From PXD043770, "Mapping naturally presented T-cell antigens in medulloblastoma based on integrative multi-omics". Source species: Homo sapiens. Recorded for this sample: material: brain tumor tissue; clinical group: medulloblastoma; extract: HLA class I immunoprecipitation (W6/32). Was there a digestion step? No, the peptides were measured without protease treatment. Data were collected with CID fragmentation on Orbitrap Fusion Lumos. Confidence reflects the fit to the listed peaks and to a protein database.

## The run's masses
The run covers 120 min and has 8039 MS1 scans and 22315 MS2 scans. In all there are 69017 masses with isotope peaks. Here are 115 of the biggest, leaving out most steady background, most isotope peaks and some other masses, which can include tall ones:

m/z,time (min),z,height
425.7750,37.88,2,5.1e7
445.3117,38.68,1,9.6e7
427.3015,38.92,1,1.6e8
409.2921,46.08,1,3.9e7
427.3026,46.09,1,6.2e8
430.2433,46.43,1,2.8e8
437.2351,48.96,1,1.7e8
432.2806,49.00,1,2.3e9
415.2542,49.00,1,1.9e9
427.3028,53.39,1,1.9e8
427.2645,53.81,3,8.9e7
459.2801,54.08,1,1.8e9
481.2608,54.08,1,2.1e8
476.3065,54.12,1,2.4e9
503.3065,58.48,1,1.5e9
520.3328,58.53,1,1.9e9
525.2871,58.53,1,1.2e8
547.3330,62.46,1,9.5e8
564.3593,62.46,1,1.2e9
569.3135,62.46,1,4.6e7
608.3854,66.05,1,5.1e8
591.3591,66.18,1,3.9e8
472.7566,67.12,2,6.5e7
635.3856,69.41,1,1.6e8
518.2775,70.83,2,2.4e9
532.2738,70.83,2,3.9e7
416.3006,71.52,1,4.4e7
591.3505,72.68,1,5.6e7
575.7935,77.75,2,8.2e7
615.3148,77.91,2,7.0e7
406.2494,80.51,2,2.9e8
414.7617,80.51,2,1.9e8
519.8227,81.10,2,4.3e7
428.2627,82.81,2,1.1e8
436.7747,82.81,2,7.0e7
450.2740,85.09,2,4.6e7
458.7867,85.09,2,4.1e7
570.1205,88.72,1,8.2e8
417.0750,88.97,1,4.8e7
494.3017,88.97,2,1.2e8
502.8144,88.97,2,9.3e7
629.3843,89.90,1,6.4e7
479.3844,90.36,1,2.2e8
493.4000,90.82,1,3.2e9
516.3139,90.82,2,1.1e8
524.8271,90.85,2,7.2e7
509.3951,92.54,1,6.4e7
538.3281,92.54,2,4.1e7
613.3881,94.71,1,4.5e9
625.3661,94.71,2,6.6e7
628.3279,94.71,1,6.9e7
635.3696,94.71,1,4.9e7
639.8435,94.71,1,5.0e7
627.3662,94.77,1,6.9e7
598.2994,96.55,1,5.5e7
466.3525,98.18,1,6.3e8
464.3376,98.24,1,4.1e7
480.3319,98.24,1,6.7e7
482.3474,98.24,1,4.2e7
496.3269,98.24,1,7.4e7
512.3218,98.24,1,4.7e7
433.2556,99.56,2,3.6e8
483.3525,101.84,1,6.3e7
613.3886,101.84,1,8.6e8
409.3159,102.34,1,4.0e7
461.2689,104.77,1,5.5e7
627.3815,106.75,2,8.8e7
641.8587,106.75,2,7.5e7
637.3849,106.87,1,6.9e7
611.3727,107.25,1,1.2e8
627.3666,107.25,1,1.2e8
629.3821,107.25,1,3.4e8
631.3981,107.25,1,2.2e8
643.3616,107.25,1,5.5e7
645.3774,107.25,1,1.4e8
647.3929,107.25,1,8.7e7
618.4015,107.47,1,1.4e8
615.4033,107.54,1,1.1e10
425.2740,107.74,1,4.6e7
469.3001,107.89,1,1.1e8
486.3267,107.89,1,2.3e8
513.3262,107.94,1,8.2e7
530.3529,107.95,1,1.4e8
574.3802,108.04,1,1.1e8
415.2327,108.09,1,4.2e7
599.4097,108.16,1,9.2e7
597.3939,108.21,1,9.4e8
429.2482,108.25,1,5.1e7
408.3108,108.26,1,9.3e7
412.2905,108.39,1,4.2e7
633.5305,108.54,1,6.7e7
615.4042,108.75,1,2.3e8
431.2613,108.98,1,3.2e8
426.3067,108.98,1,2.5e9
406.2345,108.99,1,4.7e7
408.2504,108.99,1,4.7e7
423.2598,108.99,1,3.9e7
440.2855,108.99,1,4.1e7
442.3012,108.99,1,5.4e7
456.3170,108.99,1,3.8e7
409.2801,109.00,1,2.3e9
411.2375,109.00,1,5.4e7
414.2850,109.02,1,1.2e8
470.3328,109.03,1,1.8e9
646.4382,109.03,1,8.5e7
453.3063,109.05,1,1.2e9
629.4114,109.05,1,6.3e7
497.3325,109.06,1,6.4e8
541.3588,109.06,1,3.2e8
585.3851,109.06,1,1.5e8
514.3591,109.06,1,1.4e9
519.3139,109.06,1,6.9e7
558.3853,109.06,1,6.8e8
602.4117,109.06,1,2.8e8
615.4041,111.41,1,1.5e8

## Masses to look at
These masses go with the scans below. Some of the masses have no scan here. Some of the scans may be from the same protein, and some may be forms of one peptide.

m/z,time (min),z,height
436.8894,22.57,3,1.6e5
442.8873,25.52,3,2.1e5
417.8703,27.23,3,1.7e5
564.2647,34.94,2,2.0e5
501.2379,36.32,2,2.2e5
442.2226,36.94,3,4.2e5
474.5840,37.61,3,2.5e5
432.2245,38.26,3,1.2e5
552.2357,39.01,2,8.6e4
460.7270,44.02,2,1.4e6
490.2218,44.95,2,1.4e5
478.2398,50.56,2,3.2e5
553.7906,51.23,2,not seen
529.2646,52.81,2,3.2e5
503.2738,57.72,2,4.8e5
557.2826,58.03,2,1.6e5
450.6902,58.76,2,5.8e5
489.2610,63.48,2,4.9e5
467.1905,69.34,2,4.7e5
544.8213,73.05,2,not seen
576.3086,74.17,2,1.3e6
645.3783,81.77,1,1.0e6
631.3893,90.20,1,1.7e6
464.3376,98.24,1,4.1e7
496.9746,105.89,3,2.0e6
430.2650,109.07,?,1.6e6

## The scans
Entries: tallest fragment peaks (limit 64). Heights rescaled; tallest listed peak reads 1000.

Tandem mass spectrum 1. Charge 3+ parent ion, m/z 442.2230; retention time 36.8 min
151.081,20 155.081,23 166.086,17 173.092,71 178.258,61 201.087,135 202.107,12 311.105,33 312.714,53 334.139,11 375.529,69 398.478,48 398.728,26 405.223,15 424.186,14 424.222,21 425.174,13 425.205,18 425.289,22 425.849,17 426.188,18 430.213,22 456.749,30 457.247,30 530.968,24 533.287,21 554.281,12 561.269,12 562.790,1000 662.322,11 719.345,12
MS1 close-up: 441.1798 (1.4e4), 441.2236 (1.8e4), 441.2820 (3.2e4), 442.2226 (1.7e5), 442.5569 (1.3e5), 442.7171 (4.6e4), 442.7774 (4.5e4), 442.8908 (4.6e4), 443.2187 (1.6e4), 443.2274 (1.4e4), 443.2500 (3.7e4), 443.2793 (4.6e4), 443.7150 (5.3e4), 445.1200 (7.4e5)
Best hit: AEPDNKNVYKF - 90%
From: Dolichyl-diphosphooligosaccharide--protein glycosyltransferase subunit 2 (RPN2, P04844)
Interpreted peaks: 562.790: y9^2 | 201.087: b2 | 173.092: a2 | 375.529: y9^3 | 457.247: y3 | 456.749: y7^2 | 166.086: y1 | 554.281: y9-17^2

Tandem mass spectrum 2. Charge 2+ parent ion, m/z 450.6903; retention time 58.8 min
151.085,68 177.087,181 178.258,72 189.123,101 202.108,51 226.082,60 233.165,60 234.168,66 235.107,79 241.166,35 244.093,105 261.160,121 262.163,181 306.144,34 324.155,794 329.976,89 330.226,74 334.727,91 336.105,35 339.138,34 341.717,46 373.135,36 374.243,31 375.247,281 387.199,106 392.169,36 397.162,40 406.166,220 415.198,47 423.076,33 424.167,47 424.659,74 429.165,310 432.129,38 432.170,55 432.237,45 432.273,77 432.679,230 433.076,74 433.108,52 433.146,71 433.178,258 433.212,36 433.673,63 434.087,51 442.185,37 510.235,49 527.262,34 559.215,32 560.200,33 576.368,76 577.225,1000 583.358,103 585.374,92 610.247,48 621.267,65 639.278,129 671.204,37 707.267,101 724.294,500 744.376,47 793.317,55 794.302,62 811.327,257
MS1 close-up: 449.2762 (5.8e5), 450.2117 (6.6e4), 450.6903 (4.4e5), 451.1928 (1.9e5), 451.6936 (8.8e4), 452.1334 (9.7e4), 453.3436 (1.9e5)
Best hit: NEEGFFSA - 99%
From: Fibrinogen beta chain (FGB, P02675)
Interpreted peaks: 577.225: b5 | 324.155: y3 | 724.294: b6 | 811.327: b7 | 177.087: y2 | 639.278: y6-18 | 244.093: b2 | 707.267: b6-17 | 235.107: int FS | 794.302: b7-17 | 226.082: b2-18 | 793.317: b7-18 | 510.235: y5-18 | 373.135: b3 | 306.144: y3-18 | 560.200: b5-17 | 559.215: b5-18

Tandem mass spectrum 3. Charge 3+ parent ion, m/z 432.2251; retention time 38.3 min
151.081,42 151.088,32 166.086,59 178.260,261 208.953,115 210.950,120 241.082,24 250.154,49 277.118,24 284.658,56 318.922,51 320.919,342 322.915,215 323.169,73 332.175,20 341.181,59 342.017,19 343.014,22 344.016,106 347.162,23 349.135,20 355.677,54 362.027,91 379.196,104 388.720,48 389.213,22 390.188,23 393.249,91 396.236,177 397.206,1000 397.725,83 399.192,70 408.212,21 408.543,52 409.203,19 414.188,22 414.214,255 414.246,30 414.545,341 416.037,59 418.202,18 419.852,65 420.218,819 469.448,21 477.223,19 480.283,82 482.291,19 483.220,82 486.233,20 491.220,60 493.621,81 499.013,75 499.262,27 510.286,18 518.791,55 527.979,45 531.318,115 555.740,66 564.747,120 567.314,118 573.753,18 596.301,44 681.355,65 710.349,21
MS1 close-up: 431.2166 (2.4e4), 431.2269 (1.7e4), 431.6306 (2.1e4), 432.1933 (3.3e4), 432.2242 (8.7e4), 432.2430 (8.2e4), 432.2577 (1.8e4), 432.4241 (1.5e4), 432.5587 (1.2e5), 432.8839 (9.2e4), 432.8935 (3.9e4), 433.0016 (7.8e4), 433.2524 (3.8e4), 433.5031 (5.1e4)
Best hit: EENKINSSVKF - 99%
From: RalBP1-associated Eps domain-containing protein 1 (REPS1, Q96D71)
Interpreted peaks: 567.314: y5 | 393.249: y3 | 397.725: y7^2 | 480.283: y4 | 483.220: b4-18 | 399.192: b7-18^2 | 681.355: y6 | 166.086: y1 | 341.181: y6^2 | 518.791: y9^2 | 355.677: b6-18^2 | 388.720: y7-18^2 | 596.301: b5-18 | 241.082: b2-18 | 389.213: y7-17^2 | 710.349: b6-18 | 332.175: y6-18^2 | 510.286: y9-17^2

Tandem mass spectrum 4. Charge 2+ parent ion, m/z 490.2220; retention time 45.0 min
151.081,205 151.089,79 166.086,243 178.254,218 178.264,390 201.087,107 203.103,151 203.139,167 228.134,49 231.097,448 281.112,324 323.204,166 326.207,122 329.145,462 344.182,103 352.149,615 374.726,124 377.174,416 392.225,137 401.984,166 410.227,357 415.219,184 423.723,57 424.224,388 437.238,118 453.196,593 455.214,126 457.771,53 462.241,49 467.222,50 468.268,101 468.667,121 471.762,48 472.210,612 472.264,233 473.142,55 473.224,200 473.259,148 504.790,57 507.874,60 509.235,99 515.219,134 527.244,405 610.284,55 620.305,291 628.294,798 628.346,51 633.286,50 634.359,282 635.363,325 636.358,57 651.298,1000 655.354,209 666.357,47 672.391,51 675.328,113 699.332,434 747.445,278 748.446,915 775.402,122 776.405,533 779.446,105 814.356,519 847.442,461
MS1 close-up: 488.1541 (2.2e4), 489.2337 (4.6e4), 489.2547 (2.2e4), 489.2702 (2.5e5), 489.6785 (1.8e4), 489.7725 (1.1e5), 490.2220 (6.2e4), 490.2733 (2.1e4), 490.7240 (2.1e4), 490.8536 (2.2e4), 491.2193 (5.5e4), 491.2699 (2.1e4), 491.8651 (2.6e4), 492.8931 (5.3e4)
Best hit: AEQPTTADF - 99%
From: Rho GTPase-activating protein 32 (ARHGAP32, A7KAX9)
Interpreted peaks: 651.298: y6 | 628.294: b6 | 352.149: y3 | 453.196: y4 | 814.356: b8 | 329.145: b3 | 699.332: b7 | 527.244: b5 | 281.112: y2 | 166.086: y1 | 201.087: b2 | 509.235: b5-18 | 610.284: b6-18 | 633.286: y6-18

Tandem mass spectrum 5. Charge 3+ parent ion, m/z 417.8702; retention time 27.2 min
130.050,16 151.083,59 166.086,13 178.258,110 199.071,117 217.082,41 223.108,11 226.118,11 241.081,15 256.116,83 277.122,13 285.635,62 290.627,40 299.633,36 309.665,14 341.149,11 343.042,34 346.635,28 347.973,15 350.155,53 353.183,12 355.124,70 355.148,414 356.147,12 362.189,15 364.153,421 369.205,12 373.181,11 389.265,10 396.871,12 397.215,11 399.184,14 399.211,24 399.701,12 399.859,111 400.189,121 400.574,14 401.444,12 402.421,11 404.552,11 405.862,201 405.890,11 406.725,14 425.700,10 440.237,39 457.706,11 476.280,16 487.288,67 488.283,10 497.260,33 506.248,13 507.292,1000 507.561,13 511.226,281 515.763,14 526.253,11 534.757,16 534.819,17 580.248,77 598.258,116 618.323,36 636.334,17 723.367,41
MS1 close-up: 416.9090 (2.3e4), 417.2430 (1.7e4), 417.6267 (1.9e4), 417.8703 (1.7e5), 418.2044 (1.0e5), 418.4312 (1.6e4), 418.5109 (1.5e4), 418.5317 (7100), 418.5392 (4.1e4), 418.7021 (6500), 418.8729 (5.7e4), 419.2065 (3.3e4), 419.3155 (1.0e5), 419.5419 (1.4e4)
Best hit: EENRSEGKVGF - 99%
From: ATP-binding cassette sub-family C member 4 (ABCC4, O15439)
Interpreted peaks: 507.292: y5 | 364.153: b6-18^2 | 511.226: b4-18 | 199.071: int SE-18 | 598.258: b5-18 | 256.116: b4-18^2 | 355.124: b3-18 | 723.367: y7 | 217.082: int SE | 440.237: y8^2 | 618.323: y6-18 | 299.633: b5-18^2 | 497.260: y9^2 | 636.334: y6 | 534.757: b10-18^2 | 362.189: y7^2 | 241.081: b2-18 | 309.665: y6-18^2 | 506.248: b9-18^2 | 166.086: y1 | 353.183: y7-18^2 | 223.108: y2 | 373.181: int RSE

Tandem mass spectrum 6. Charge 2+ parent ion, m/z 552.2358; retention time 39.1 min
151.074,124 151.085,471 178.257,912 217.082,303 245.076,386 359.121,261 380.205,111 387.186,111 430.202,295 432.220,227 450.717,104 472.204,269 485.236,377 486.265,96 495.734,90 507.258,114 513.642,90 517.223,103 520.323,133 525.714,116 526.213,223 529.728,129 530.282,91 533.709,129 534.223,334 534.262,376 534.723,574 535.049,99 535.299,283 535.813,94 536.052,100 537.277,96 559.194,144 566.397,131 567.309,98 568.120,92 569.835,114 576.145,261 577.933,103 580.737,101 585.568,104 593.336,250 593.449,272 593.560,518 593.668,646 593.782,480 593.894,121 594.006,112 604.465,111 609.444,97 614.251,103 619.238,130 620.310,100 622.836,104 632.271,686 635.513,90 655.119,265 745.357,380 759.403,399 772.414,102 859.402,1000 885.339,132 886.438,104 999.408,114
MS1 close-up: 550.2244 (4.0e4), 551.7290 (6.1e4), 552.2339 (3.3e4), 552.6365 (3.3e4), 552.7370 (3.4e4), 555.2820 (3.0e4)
Best hit: DENLM[Oxidation]EHSL - 99%
From: Bone morphogenetic protein receptor type-2 (BMPR2, Q13873)
Interpreted peaks: 859.402: y7 | 632.271: y5 | 245.076: b2 | 745.357: y6 | 485.236: y4 | 217.082: a2 | 430.202: y7^2 | 472.204: b4 | 359.121: b3 | 885.339: b7 | 619.238: b5

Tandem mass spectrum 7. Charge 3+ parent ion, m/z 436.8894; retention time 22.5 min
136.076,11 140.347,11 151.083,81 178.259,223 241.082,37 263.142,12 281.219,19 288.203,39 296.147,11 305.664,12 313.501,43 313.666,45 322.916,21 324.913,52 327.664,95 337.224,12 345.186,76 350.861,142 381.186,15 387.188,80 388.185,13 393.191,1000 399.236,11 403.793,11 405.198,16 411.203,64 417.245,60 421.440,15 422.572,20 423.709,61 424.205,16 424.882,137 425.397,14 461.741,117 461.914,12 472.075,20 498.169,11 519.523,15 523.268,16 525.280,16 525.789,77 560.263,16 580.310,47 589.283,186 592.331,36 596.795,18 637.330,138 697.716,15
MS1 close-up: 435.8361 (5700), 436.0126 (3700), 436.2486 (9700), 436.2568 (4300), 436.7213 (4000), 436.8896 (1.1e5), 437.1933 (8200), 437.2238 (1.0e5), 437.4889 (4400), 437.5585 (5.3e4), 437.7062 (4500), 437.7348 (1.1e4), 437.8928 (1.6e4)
Best hit: EEKREGYERL - 99%
From: Ferritin light chain (FTL, P02792)
Interpreted peaks: 589.283: b9^2 | 350.861: y8^3 | 637.330: y5 | 461.741: y7^2 | 327.664: b5-18^2 | 387.188: b3 | 525.789: y8^2 | 417.245: y3 | 580.310: y4 | 288.203: y2 | 241.082: b2-18 | 525.280: b4-18 | 263.142: b4-18^2 | 136.076: Imm-Y | 399.236: y3-18

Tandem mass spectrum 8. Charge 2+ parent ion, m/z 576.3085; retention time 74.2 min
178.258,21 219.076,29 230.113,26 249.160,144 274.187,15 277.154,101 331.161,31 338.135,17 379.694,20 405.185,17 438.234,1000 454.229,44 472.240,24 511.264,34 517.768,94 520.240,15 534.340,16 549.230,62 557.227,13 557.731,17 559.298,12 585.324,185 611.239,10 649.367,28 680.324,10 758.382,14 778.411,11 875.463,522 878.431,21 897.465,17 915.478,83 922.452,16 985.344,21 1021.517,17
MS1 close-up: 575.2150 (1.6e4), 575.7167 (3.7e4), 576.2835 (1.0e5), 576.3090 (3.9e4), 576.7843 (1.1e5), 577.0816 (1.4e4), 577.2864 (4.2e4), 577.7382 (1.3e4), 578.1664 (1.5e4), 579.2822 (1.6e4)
Best hit: YLPEDFIRV - 99%
From: Interleukin-1 receptor-associated kinase-like 2 (IRAK2, O43187)
Interpreted peaks: 438.234: y7^2 | 875.463: y7 | 249.160: a2 | 277.154: b2 | 517.768: b8^2 | 649.367: y5 | 878.431: b7 | 534.340: y4 | 274.187: y2 | 758.382: int PEDFIR | 778.411: y6

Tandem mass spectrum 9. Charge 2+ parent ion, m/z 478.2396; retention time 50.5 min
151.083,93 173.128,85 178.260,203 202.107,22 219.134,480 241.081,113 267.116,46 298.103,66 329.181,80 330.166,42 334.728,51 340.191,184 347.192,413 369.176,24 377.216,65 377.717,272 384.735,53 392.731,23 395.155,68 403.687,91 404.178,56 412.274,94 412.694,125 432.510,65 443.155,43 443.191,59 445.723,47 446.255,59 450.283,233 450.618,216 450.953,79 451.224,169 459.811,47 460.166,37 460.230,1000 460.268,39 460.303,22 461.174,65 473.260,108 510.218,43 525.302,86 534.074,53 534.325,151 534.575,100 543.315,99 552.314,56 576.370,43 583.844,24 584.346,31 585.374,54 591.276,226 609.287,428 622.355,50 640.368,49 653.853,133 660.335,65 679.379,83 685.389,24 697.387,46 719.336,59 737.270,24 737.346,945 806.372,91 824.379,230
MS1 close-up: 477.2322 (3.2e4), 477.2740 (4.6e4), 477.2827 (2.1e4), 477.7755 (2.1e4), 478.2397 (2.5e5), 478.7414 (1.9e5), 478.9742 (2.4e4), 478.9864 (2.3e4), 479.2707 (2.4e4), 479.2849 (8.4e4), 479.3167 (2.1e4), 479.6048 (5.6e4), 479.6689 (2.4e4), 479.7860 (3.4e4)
Best hit: EEGPPVQSL - 99%
From: HCLS1-binding protein 3 (HS1BP3, Q53T59)
Interpreted peaks: 737.346: b7 | 219.134: y2 | 609.287: b6 | 347.192: y3 | 824.379: b8 | 591.276: b6-18 | 241.081: b2-18 | 543.315: y5 | 806.372: b8-18 | 525.302: y5-18 | 679.379: y7-18 | 329.181: y3-18 | 395.155: b4-18 | 298.103: b3-18 | 719.336: b7-18 | 622.355: y6-18 | 640.368: y6 | 697.387: y7 | 510.218: b5 | 330.166: y3-17

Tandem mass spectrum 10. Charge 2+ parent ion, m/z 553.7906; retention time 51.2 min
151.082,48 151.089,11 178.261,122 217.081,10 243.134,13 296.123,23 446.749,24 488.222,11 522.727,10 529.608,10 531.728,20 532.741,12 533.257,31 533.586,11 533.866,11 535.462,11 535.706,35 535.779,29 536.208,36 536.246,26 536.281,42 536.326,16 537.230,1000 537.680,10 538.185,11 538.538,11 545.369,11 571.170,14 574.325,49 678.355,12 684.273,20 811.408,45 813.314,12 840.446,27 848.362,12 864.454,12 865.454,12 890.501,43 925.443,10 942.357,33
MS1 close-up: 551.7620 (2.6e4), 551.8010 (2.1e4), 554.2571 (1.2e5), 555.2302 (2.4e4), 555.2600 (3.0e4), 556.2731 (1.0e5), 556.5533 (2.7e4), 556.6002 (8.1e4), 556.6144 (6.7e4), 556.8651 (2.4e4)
Best hit: SESTKPPITF - 90%
From: Protein MON2 homolog (MON2, Q7Z3U7)
Interpreted peaks: 574.325: y5 | 890.501: y8 | 533.257: b5 | 840.446: b8 | 217.081: b2

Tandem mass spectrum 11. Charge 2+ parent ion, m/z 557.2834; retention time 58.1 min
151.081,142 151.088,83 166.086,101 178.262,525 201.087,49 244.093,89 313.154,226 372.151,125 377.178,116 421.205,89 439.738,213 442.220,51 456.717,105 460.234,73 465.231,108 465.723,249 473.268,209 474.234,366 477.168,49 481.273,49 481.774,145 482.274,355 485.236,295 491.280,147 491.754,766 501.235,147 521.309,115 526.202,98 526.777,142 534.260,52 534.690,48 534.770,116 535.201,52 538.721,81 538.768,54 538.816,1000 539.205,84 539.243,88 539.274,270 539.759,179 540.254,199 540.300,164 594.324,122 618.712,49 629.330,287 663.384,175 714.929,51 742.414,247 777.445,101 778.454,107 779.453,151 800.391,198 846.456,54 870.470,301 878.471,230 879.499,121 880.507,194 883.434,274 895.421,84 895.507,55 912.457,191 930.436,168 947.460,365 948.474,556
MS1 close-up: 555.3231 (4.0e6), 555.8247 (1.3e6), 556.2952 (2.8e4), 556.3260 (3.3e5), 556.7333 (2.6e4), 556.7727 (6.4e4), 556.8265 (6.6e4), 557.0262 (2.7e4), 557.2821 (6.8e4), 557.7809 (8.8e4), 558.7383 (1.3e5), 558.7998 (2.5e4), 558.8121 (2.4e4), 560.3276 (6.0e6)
Best hit: NEQLKTSFF - 99%
From: ATP-dependent RNA helicase DDX54 (DDX54, Q8TDD1)
Interpreted peaks: 948.474: b8 | 870.470: y7 | 485.236: b4 | 629.330: y5 | 742.414: y6 | 313.154: y2 | 501.235: y4 | 372.151: b3 | 166.086: y1 | 244.093: b2

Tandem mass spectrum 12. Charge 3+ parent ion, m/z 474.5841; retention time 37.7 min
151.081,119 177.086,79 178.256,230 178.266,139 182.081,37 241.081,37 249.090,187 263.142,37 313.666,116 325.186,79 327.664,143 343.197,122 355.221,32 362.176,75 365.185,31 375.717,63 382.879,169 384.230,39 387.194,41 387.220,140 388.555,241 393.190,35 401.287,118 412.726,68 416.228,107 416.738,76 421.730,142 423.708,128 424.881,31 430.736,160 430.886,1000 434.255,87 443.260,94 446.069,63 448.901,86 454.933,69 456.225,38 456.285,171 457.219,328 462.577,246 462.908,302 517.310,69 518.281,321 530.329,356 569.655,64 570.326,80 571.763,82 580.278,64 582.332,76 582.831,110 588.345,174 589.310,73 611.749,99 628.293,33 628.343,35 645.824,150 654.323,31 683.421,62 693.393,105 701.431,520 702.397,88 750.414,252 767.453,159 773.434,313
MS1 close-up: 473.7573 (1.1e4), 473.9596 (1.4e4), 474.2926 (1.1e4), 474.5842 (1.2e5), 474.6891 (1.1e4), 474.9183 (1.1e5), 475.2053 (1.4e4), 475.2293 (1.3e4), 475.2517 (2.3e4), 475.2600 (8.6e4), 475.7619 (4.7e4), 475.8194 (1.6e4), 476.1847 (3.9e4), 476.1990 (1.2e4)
Compared with scan 7, the neutral mass is about 113.08 Da heavier. Recurring here: that scan's b3. Moved by the same mass, divided by the ion's charge: scan 7's b9^2 to 645.824 (b10^2 here), y2 to 401.287 (y3 here), y3 to 530.329 (y4 here), y4 to 693.393 (y5 here), y5 to 750.414 (y6 here).
Best hit: EEKREGYERLL - 99%
From: Ferritin light chain (FTL, P02792)
Interpreted peaks: 530.329: y4 | 518.281: y8^2 | 750.414: y6 | 388.555: y9^3 | 645.824: b10^2 | 327.664: b5-18^2 | 401.287: y3 | 693.393: y5 | 582.332: y9^2 | 580.278: b9-18^2 | 375.717: y6^2 | 387.194: b3 | 241.081: b2-18 | 263.142: b4-18^2 | 654.323: b5-18 | 365.185: b6^2
Further peaks fit a co-eluting peptide: TM[Oxidation]LARLASA, 2+, precursor 475.26. Ions: 177.086: y2 | 249.090: b2 | 362.176: b3 | 517.310: y5 | 588.345: y6 | 589.310: b5 | 701.431: y7 | 702.397: b6 | 773.434: b7

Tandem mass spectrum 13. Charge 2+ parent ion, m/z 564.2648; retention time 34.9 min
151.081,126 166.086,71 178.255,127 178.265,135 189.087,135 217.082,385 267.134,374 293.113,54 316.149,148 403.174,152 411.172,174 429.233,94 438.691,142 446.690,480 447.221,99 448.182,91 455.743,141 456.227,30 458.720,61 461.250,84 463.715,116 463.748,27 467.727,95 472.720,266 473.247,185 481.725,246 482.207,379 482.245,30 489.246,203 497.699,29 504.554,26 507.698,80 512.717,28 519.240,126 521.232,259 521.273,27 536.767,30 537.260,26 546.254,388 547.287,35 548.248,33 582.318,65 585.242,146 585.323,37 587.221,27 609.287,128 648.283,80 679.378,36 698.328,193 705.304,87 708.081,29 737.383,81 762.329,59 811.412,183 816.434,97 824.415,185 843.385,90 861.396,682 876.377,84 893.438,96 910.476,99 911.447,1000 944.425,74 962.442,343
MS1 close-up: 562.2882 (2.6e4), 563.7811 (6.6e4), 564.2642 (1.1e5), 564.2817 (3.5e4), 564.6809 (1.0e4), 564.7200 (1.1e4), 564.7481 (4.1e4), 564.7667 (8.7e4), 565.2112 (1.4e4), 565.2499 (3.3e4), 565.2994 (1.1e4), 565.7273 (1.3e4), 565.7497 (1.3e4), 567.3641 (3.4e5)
Best hit: SESSKEGGVTF - 99%
From: Signal transducer and activator of transcription 3 (STAT3, P40763)
Interpreted peaks: 911.447: y9 | 861.396: b9 | 217.082: b2 | 267.134: y2 | 962.442: b10 | 472.720: b10-18^2 | 481.725: b10^2 | 824.415: y8 | 189.087: a2 | 609.287: y6 | 519.240: b5 | 447.221: y9-18^2 | 893.438: y9-18 | 843.385: b9-18 | 705.304: b7 | 737.383: y7 | 648.283: b6 | 944.425: b10-18 | 166.086: y1 | 762.329: b8 | 456.227: y9^2
Further peaks fit a co-eluting peptide: SEVILHHEY, 2+, precursor 563.78. Ions: 316.149: b3 | 429.233: b4 | 448.182: y3 | 585.242: y4 | 679.378: b6 | 698.328: y5 | 811.412: y6 | 816.434: b7 | 910.476: y7

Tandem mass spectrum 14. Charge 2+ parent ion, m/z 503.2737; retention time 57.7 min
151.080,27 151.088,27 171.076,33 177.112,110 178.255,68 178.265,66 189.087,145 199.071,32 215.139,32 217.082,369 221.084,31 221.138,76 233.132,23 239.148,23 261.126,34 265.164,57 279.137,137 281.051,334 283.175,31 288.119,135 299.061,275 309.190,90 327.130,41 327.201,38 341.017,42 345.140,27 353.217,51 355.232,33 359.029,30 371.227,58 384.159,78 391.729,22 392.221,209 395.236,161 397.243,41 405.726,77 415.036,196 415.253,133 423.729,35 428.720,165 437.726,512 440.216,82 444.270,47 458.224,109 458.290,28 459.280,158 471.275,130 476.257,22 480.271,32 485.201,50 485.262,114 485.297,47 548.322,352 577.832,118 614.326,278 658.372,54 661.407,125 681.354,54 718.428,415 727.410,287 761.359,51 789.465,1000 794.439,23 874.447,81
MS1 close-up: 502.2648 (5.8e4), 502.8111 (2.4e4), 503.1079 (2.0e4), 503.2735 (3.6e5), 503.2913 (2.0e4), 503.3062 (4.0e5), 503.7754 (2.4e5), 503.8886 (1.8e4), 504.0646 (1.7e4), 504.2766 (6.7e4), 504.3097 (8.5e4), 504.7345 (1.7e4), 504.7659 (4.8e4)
Best hit: SEAGLRIM[Oxidation]I - 99%
From: Sodium/potassium/calcium exchanger 3 (SLC24A3, Q9HC58)
Interpreted peaks: 789.465: y7 | 437.726: b8^2 | 718.428: y6 | 217.082: b2 | 548.322: y4 | 727.410: b7 | 614.326: b6 | 392.221: y3 | 428.720: b8-18^2 | 395.236: y7^2 | 189.087: a2 | 279.137: y2 | 288.119: b3 | 471.275: parent-64^2 | 661.407: y5 | 458.224: b5 | 440.216: b5-18 | 874.447: b8 | 327.130: b4-18 | 261.126: y2-18 | 215.139: y2-64 | 199.071: b2-18 | 345.140: b4

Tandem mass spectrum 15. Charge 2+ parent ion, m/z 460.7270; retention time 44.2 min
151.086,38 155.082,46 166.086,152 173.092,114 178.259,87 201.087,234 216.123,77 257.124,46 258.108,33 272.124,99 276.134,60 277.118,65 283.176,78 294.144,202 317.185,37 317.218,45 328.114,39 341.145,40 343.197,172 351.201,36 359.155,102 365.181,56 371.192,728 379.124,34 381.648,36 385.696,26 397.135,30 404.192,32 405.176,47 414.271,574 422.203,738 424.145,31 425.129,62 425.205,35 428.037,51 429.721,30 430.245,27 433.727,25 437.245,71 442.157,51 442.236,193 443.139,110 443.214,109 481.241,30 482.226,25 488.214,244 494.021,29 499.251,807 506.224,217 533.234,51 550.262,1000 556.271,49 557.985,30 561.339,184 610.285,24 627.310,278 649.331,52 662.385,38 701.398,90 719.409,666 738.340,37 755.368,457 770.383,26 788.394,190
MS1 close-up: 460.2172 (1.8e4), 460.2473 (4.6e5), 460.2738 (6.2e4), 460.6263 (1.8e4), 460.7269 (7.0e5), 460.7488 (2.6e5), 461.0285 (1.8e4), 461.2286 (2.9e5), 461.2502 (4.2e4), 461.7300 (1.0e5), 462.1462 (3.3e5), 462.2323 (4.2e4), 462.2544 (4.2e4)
Best hit: QELQQGAF - 99%
From: ATP-dependent RNA helicase DDX54 (DDX54, Q8TDD1)
Interpreted peaks: 550.262: y5 | 499.251: b4 | 422.203: y4 | 371.192: b3 | 755.368: b7 | 627.310: b5 | 294.144: y3 | 343.197: a3 | 166.086: y1 | 276.134: y3-18 | 533.234: y5-17 | 405.176: y4-17 | 257.124: int QQ | 738.340: b7-17 | 258.108: b2 | 404.192: y4-18 | 481.241: b4-18 | 482.226: b4-17 | 610.285: b5-17

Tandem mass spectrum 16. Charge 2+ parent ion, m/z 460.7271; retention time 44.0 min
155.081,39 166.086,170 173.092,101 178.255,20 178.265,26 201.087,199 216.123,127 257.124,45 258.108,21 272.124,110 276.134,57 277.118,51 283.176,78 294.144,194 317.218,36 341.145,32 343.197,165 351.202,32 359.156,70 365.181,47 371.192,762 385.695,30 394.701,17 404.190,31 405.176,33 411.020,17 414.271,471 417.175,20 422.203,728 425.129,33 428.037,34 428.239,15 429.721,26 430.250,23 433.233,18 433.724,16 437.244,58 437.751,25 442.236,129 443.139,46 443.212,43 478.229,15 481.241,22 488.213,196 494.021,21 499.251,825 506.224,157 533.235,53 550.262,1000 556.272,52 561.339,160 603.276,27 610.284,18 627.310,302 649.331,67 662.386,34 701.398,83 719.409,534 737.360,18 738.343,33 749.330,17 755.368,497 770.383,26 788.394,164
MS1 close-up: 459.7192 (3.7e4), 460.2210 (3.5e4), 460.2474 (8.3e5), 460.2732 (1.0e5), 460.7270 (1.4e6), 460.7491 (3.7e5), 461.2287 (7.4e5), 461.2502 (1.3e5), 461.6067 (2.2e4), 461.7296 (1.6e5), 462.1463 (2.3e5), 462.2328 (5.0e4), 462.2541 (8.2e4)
The same precursor as scan 15 and at about the same time. The peaks in common include scan 15's b3, b4, b5, b7, y1, y3, y4 and y5.
Best hit: QELQQGAF - 99%
From: ATP-dependent RNA helicase DDX54 (DDX54, Q8TDD1)
Interpreted peaks: 550.262: y5 | 499.251: b4 | 371.192: b3 | 422.203: y4 | 755.368: b7 | 627.310: b5 | 294.144: y3 | 166.086: y1 | 343.197: a3 | 276.134: y3-18 | 533.235: y5-17 | 257.124: int QQ | 738.343: b7-17 | 405.176: y4-17 | 404.190: y4-18 | 481.241: b4-18 | 258.108: b2 | 737.360: b7-18 | 610.284: b5-17

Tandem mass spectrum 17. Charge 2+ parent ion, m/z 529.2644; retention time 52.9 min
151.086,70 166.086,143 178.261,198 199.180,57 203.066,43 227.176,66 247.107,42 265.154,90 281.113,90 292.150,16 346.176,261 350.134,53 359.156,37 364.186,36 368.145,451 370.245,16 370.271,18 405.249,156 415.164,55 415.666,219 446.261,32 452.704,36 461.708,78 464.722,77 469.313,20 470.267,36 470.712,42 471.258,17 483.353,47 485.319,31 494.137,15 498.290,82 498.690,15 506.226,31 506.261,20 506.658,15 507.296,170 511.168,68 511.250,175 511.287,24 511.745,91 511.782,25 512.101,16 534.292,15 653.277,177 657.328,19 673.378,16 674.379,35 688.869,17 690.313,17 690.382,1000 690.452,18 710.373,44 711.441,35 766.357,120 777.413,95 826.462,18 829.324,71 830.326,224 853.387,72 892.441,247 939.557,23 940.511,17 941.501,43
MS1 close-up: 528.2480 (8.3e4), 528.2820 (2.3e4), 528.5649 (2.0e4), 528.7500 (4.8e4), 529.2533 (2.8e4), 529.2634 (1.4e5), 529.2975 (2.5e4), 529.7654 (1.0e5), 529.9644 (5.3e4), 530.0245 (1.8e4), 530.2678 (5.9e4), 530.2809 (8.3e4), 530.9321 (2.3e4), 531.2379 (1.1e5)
Best hit: KYIEGVSDF - 99%
From: Actin-binding protein IPP (IPP, Q9Y573)
Interpreted peaks: 690.382: b6 | 368.145: y3 | 892.441: b8 | 653.277: y6 | 405.249: b3 | 166.086: y1 | 766.357: y7 | 777.413: b7 | 281.113: y2 | 350.134: y3-18 | 203.066: int SD | 359.156: int GVSD | 506.226: y5-18 | 534.292: b4

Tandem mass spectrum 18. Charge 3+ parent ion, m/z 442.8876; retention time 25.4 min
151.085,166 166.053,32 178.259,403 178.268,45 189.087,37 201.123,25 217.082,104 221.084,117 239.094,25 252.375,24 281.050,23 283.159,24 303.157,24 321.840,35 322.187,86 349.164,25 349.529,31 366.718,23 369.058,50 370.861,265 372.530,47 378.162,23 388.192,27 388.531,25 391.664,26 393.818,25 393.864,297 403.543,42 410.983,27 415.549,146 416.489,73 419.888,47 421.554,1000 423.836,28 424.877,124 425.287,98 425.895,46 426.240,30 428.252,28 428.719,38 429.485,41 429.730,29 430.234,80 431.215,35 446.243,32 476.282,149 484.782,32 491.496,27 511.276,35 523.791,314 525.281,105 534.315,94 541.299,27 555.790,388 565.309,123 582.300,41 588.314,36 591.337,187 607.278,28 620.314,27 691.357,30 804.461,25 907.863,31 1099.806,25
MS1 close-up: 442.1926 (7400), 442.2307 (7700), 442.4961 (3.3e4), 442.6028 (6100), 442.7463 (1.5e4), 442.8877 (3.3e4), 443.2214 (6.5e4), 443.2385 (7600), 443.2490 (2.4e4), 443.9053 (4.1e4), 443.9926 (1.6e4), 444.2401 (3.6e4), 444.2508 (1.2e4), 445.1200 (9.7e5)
Best hit: SEM[Oxidation]RLEKDRF - 90%
From: Alpha-crystallin B chain (CRYAB, P02511)
Interpreted peaks: 421.554: parent-64^3 | 555.790: y8^2 | 523.791: y8-64^2 | 370.861: y8^3 | 565.309: y4 | 217.082: b2 | 322.187: y2 | 189.087: a2 | 588.314: y9-64^2 | 620.314: y9^2 | 283.159: y4^2

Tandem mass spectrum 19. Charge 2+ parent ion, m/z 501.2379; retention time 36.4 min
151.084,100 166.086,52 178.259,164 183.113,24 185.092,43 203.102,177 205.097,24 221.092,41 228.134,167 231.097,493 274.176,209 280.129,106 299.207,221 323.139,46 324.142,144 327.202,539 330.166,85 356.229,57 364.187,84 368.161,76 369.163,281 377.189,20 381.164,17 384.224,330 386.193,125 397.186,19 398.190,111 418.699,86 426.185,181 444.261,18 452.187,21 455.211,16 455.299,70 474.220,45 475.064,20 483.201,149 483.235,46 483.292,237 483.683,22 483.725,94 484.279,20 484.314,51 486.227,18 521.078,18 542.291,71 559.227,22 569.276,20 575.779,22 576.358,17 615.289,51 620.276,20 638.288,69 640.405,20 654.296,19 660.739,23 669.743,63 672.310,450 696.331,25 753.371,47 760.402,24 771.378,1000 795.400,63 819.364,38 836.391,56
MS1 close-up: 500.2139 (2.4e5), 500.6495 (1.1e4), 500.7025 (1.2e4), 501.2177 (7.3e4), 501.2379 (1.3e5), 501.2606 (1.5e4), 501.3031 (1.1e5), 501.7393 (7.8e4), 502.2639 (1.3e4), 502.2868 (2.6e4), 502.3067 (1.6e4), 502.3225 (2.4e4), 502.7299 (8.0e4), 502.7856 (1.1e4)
Best hit: TEVGNHPTF - 99%
From: Bone morphogenetic protein receptor type-2 (BMPR2, Q13873)
Interpreted peaks: 771.378: y7 | 231.097: b2 | 672.310: y6 | 203.102: a2 | 386.193: y7^2 | 418.699: b8^2 | 330.166: b3 | 364.187: y3 | 638.288: b6 | 836.391: b8 | 166.086: y1 | 615.289: y5 | 753.371: y7-18 | 483.235: y4-18 | 819.364: b8-17 | 620.276: b6-18 | 377.189: y7-18^2 | 654.296: y6-18

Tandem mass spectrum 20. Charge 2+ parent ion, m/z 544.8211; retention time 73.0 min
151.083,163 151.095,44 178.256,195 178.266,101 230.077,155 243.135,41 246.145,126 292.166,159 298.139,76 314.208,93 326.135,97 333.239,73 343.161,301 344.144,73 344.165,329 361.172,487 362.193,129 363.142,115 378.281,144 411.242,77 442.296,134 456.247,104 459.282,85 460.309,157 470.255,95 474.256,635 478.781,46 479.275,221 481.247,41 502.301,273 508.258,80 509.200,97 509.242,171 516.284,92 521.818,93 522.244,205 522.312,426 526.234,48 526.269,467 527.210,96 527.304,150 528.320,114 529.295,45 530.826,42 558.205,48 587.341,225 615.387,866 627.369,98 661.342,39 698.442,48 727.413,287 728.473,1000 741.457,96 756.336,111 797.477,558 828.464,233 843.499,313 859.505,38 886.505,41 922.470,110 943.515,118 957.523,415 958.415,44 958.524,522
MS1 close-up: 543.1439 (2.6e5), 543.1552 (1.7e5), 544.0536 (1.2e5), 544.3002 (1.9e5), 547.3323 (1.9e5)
Best hit: KYPLLLDNI - 98%
From: Rho guanine nucleotide exchange factor 12 (ARHGEF12, Q9NZN5)
Interpreted peaks: 728.473: b6 | 615.387: b5 | 474.256: y4 | 797.477: y7 | 361.172: y3 | 843.499: b7 | 343.161: y3-18 | 502.301: b4 | 587.341: y5 | 479.275: b8^2 | 292.166: b2 | 230.077: int DN | 246.145: y2 | 943.515: y8-17 | 456.247: y4-18 | 344.144: y3-17

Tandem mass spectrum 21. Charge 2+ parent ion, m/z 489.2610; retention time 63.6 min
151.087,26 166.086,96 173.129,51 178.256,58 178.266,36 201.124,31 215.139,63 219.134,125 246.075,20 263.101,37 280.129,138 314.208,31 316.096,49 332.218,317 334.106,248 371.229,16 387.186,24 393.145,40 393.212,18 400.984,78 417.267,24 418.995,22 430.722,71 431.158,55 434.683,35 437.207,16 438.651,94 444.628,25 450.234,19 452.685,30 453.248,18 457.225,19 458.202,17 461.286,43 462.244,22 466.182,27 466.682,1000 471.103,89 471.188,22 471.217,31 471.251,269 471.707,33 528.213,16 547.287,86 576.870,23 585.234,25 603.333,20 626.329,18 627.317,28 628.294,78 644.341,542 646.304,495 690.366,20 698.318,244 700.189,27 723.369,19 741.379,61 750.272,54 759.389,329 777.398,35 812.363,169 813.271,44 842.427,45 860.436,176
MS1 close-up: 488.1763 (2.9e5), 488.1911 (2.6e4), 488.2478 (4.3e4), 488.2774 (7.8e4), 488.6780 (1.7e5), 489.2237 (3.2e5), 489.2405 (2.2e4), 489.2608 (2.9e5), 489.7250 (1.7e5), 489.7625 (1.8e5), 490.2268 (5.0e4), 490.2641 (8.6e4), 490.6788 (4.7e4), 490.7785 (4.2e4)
Best hit: SLSSDGVLTV - 99%
From: Alpha-crystallin B chain (CRYAB, P02511)
Interpreted peaks: 646.304: b7 | 759.389: b8 | 332.218: y3 | 860.436: b9 | 219.134: y2 | 628.294: b7-18 | 741.379: b8-18 | 173.129: a2 | 842.427: b9-18 | 777.398: y8 | 314.208: y3-18 | 201.124: b2 | 690.366: y7 | 603.333: y6 | 371.229: int GVLT
Further peaks fit a co-eluting peptide: GEM[Oxidation]PPGLNF, 2+, precursor 489.22. Ions: 166.086: y1 | 280.129: y2 | 334.106: b3 | 393.212: y3 | 431.158: b4 | 450.234: y4 | 528.213: b5 | 547.287: y5 | 585.234: b6 | 644.341: y6 | 698.318: b7 | 812.363: b8

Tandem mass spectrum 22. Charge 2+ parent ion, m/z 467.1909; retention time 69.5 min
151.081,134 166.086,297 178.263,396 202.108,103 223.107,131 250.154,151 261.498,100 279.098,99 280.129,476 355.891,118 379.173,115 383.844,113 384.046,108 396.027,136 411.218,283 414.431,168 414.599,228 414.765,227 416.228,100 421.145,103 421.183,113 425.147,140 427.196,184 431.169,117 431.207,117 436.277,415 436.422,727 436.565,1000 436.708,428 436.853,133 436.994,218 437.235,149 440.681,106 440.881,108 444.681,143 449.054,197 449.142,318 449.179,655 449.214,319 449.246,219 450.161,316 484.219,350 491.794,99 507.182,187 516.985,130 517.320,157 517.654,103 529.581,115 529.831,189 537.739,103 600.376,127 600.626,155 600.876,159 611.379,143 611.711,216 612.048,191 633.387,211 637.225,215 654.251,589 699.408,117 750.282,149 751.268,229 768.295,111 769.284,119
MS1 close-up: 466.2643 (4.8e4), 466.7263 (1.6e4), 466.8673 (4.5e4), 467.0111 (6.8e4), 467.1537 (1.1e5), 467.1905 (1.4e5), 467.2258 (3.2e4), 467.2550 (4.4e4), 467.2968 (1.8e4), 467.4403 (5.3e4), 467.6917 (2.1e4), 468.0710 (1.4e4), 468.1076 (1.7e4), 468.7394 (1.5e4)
Best hit: DYGNGFGGF - 99%
From: Heterogeneous nuclear ribonucleoprotein A0 (HNRNPA0, Q13151)
Interpreted peaks: 654.251: b6 | 280.129: y3 | 484.219: y5 | 450.161: b4 | 166.086: y1 | 751.268: b8-17 | 637.225: b6-17 | 507.182: b5 | 427.196: y4 | 750.282: b8-18 | 223.107: y2 | 768.295: b8 | 279.098: b2

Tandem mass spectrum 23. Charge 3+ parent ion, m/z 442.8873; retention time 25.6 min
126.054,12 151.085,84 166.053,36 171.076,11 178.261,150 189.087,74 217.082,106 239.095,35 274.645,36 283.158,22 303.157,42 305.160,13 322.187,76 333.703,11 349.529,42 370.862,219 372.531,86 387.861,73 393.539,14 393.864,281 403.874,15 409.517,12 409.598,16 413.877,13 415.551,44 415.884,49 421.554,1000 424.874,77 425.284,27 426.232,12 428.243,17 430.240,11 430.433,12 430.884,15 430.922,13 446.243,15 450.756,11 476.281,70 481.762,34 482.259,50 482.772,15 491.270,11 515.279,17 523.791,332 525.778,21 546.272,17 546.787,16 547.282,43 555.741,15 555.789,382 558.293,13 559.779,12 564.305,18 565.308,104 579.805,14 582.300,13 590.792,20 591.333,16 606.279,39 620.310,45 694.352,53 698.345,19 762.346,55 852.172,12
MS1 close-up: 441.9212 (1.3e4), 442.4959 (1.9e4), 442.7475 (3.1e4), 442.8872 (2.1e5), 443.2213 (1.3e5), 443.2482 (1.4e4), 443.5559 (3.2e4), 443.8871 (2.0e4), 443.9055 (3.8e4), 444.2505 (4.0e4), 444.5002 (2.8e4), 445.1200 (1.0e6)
Same precursor as scan 18 and at about the same time. Recurring here: that scan's b2, y2, y4, y4^2, y8^2, y8^3 and y9^2.
Best hit: SEM[Oxidation]RLEKDRF - 99%
From: Alpha-crystallin B chain (CRYAB, P02511)
Interpreted peaks: 421.554: parent-64^3 | 555.789: y8^2 | 523.791: y8-64^2 | 370.862: y8^3 | 217.082: b2 | 565.308: y4 | 322.187: y2 | 189.087: a2 | 762.346: b6 | 694.352: y5 | 620.310: y9^2 | 547.282: y8-17^2 | 274.645: y4-17^2 | 283.158: y4^2 | 698.345: b6-64 | 546.272: int EM[Oxidation]RL | 546.787: y8-18^2 | 413.877: y9^3 | 305.160: y2-17

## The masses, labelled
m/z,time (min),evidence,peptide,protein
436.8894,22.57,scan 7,EEKREGYERL,FTL
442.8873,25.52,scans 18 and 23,SEM[Oxidation]RLEKDRF,CRYAB
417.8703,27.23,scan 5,EENRSEGKVGF,ABCC4
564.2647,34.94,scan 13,SESSKEGGVTF,STAT3
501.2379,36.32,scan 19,TEVGNHPTF,BMPR2
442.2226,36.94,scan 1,AEPDNKNVYKF,RPN2
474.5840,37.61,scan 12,EEKREGYERLL,FTL
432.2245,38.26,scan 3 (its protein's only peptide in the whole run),EENKINSSVKF,REPS1 (rests on one peptide)
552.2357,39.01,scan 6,DENLM[Oxidation]EHSL,BMPR2
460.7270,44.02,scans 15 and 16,QELQQGAF,DDX54
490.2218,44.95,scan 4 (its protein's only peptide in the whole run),AEQPTTADF,ARHGAP32 (rests on one peptide)
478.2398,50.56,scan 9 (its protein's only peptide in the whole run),EEGPPVQSL,HS1BP3 (rests on one peptide)
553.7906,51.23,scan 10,SESTKPPITF,MON2
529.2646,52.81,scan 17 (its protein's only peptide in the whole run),KYIEGVSDF,IPP (rests on one peptide)
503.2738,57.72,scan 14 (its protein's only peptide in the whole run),SEAGLRIM[Oxidation]I,SLC24A3 (rests on one peptide)
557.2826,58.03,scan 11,NEQLKTSFF,DDX54
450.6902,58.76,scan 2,NEEGFFSA,FGB
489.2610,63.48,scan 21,SLSSDGVLTV,CRYAB
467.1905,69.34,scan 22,DYGNGFGGF,HNRNPA0
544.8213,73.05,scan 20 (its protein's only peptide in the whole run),KYPLLLDNI,ARHGEF12 (rests on one peptide)
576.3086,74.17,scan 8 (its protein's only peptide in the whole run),YLPEDFIRV,IRAK2 (rests on one peptide)
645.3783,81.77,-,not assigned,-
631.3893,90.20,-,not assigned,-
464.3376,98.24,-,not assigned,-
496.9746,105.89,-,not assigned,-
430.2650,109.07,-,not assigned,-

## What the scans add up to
- Scans 6 and 19: 2 peptides of Bone morphogenetic protein receptor type-2 (BMPR2, Q13873). These scans cover residues 438-446 and 682-690 of its 1038 residues.
- Scans 7 and 12: 2 peptides of Ferritin light chain (FTL, P02792). These scans cover residues 57-67 of its 175 residues.
- Scans 11, 15 and 16: 2 peptides of ATP-dependent RNA helicase DDX54 (DDX54, Q8TDD1). These scans cover residues 308-316 and 859-866 of its 881 residues.
- Scans 18, 21 and 23: 2 peptides of Alpha-crystallin B chain (CRYAB, P02511). These scans cover residues 66-75 and 136-145 of its 175 residues.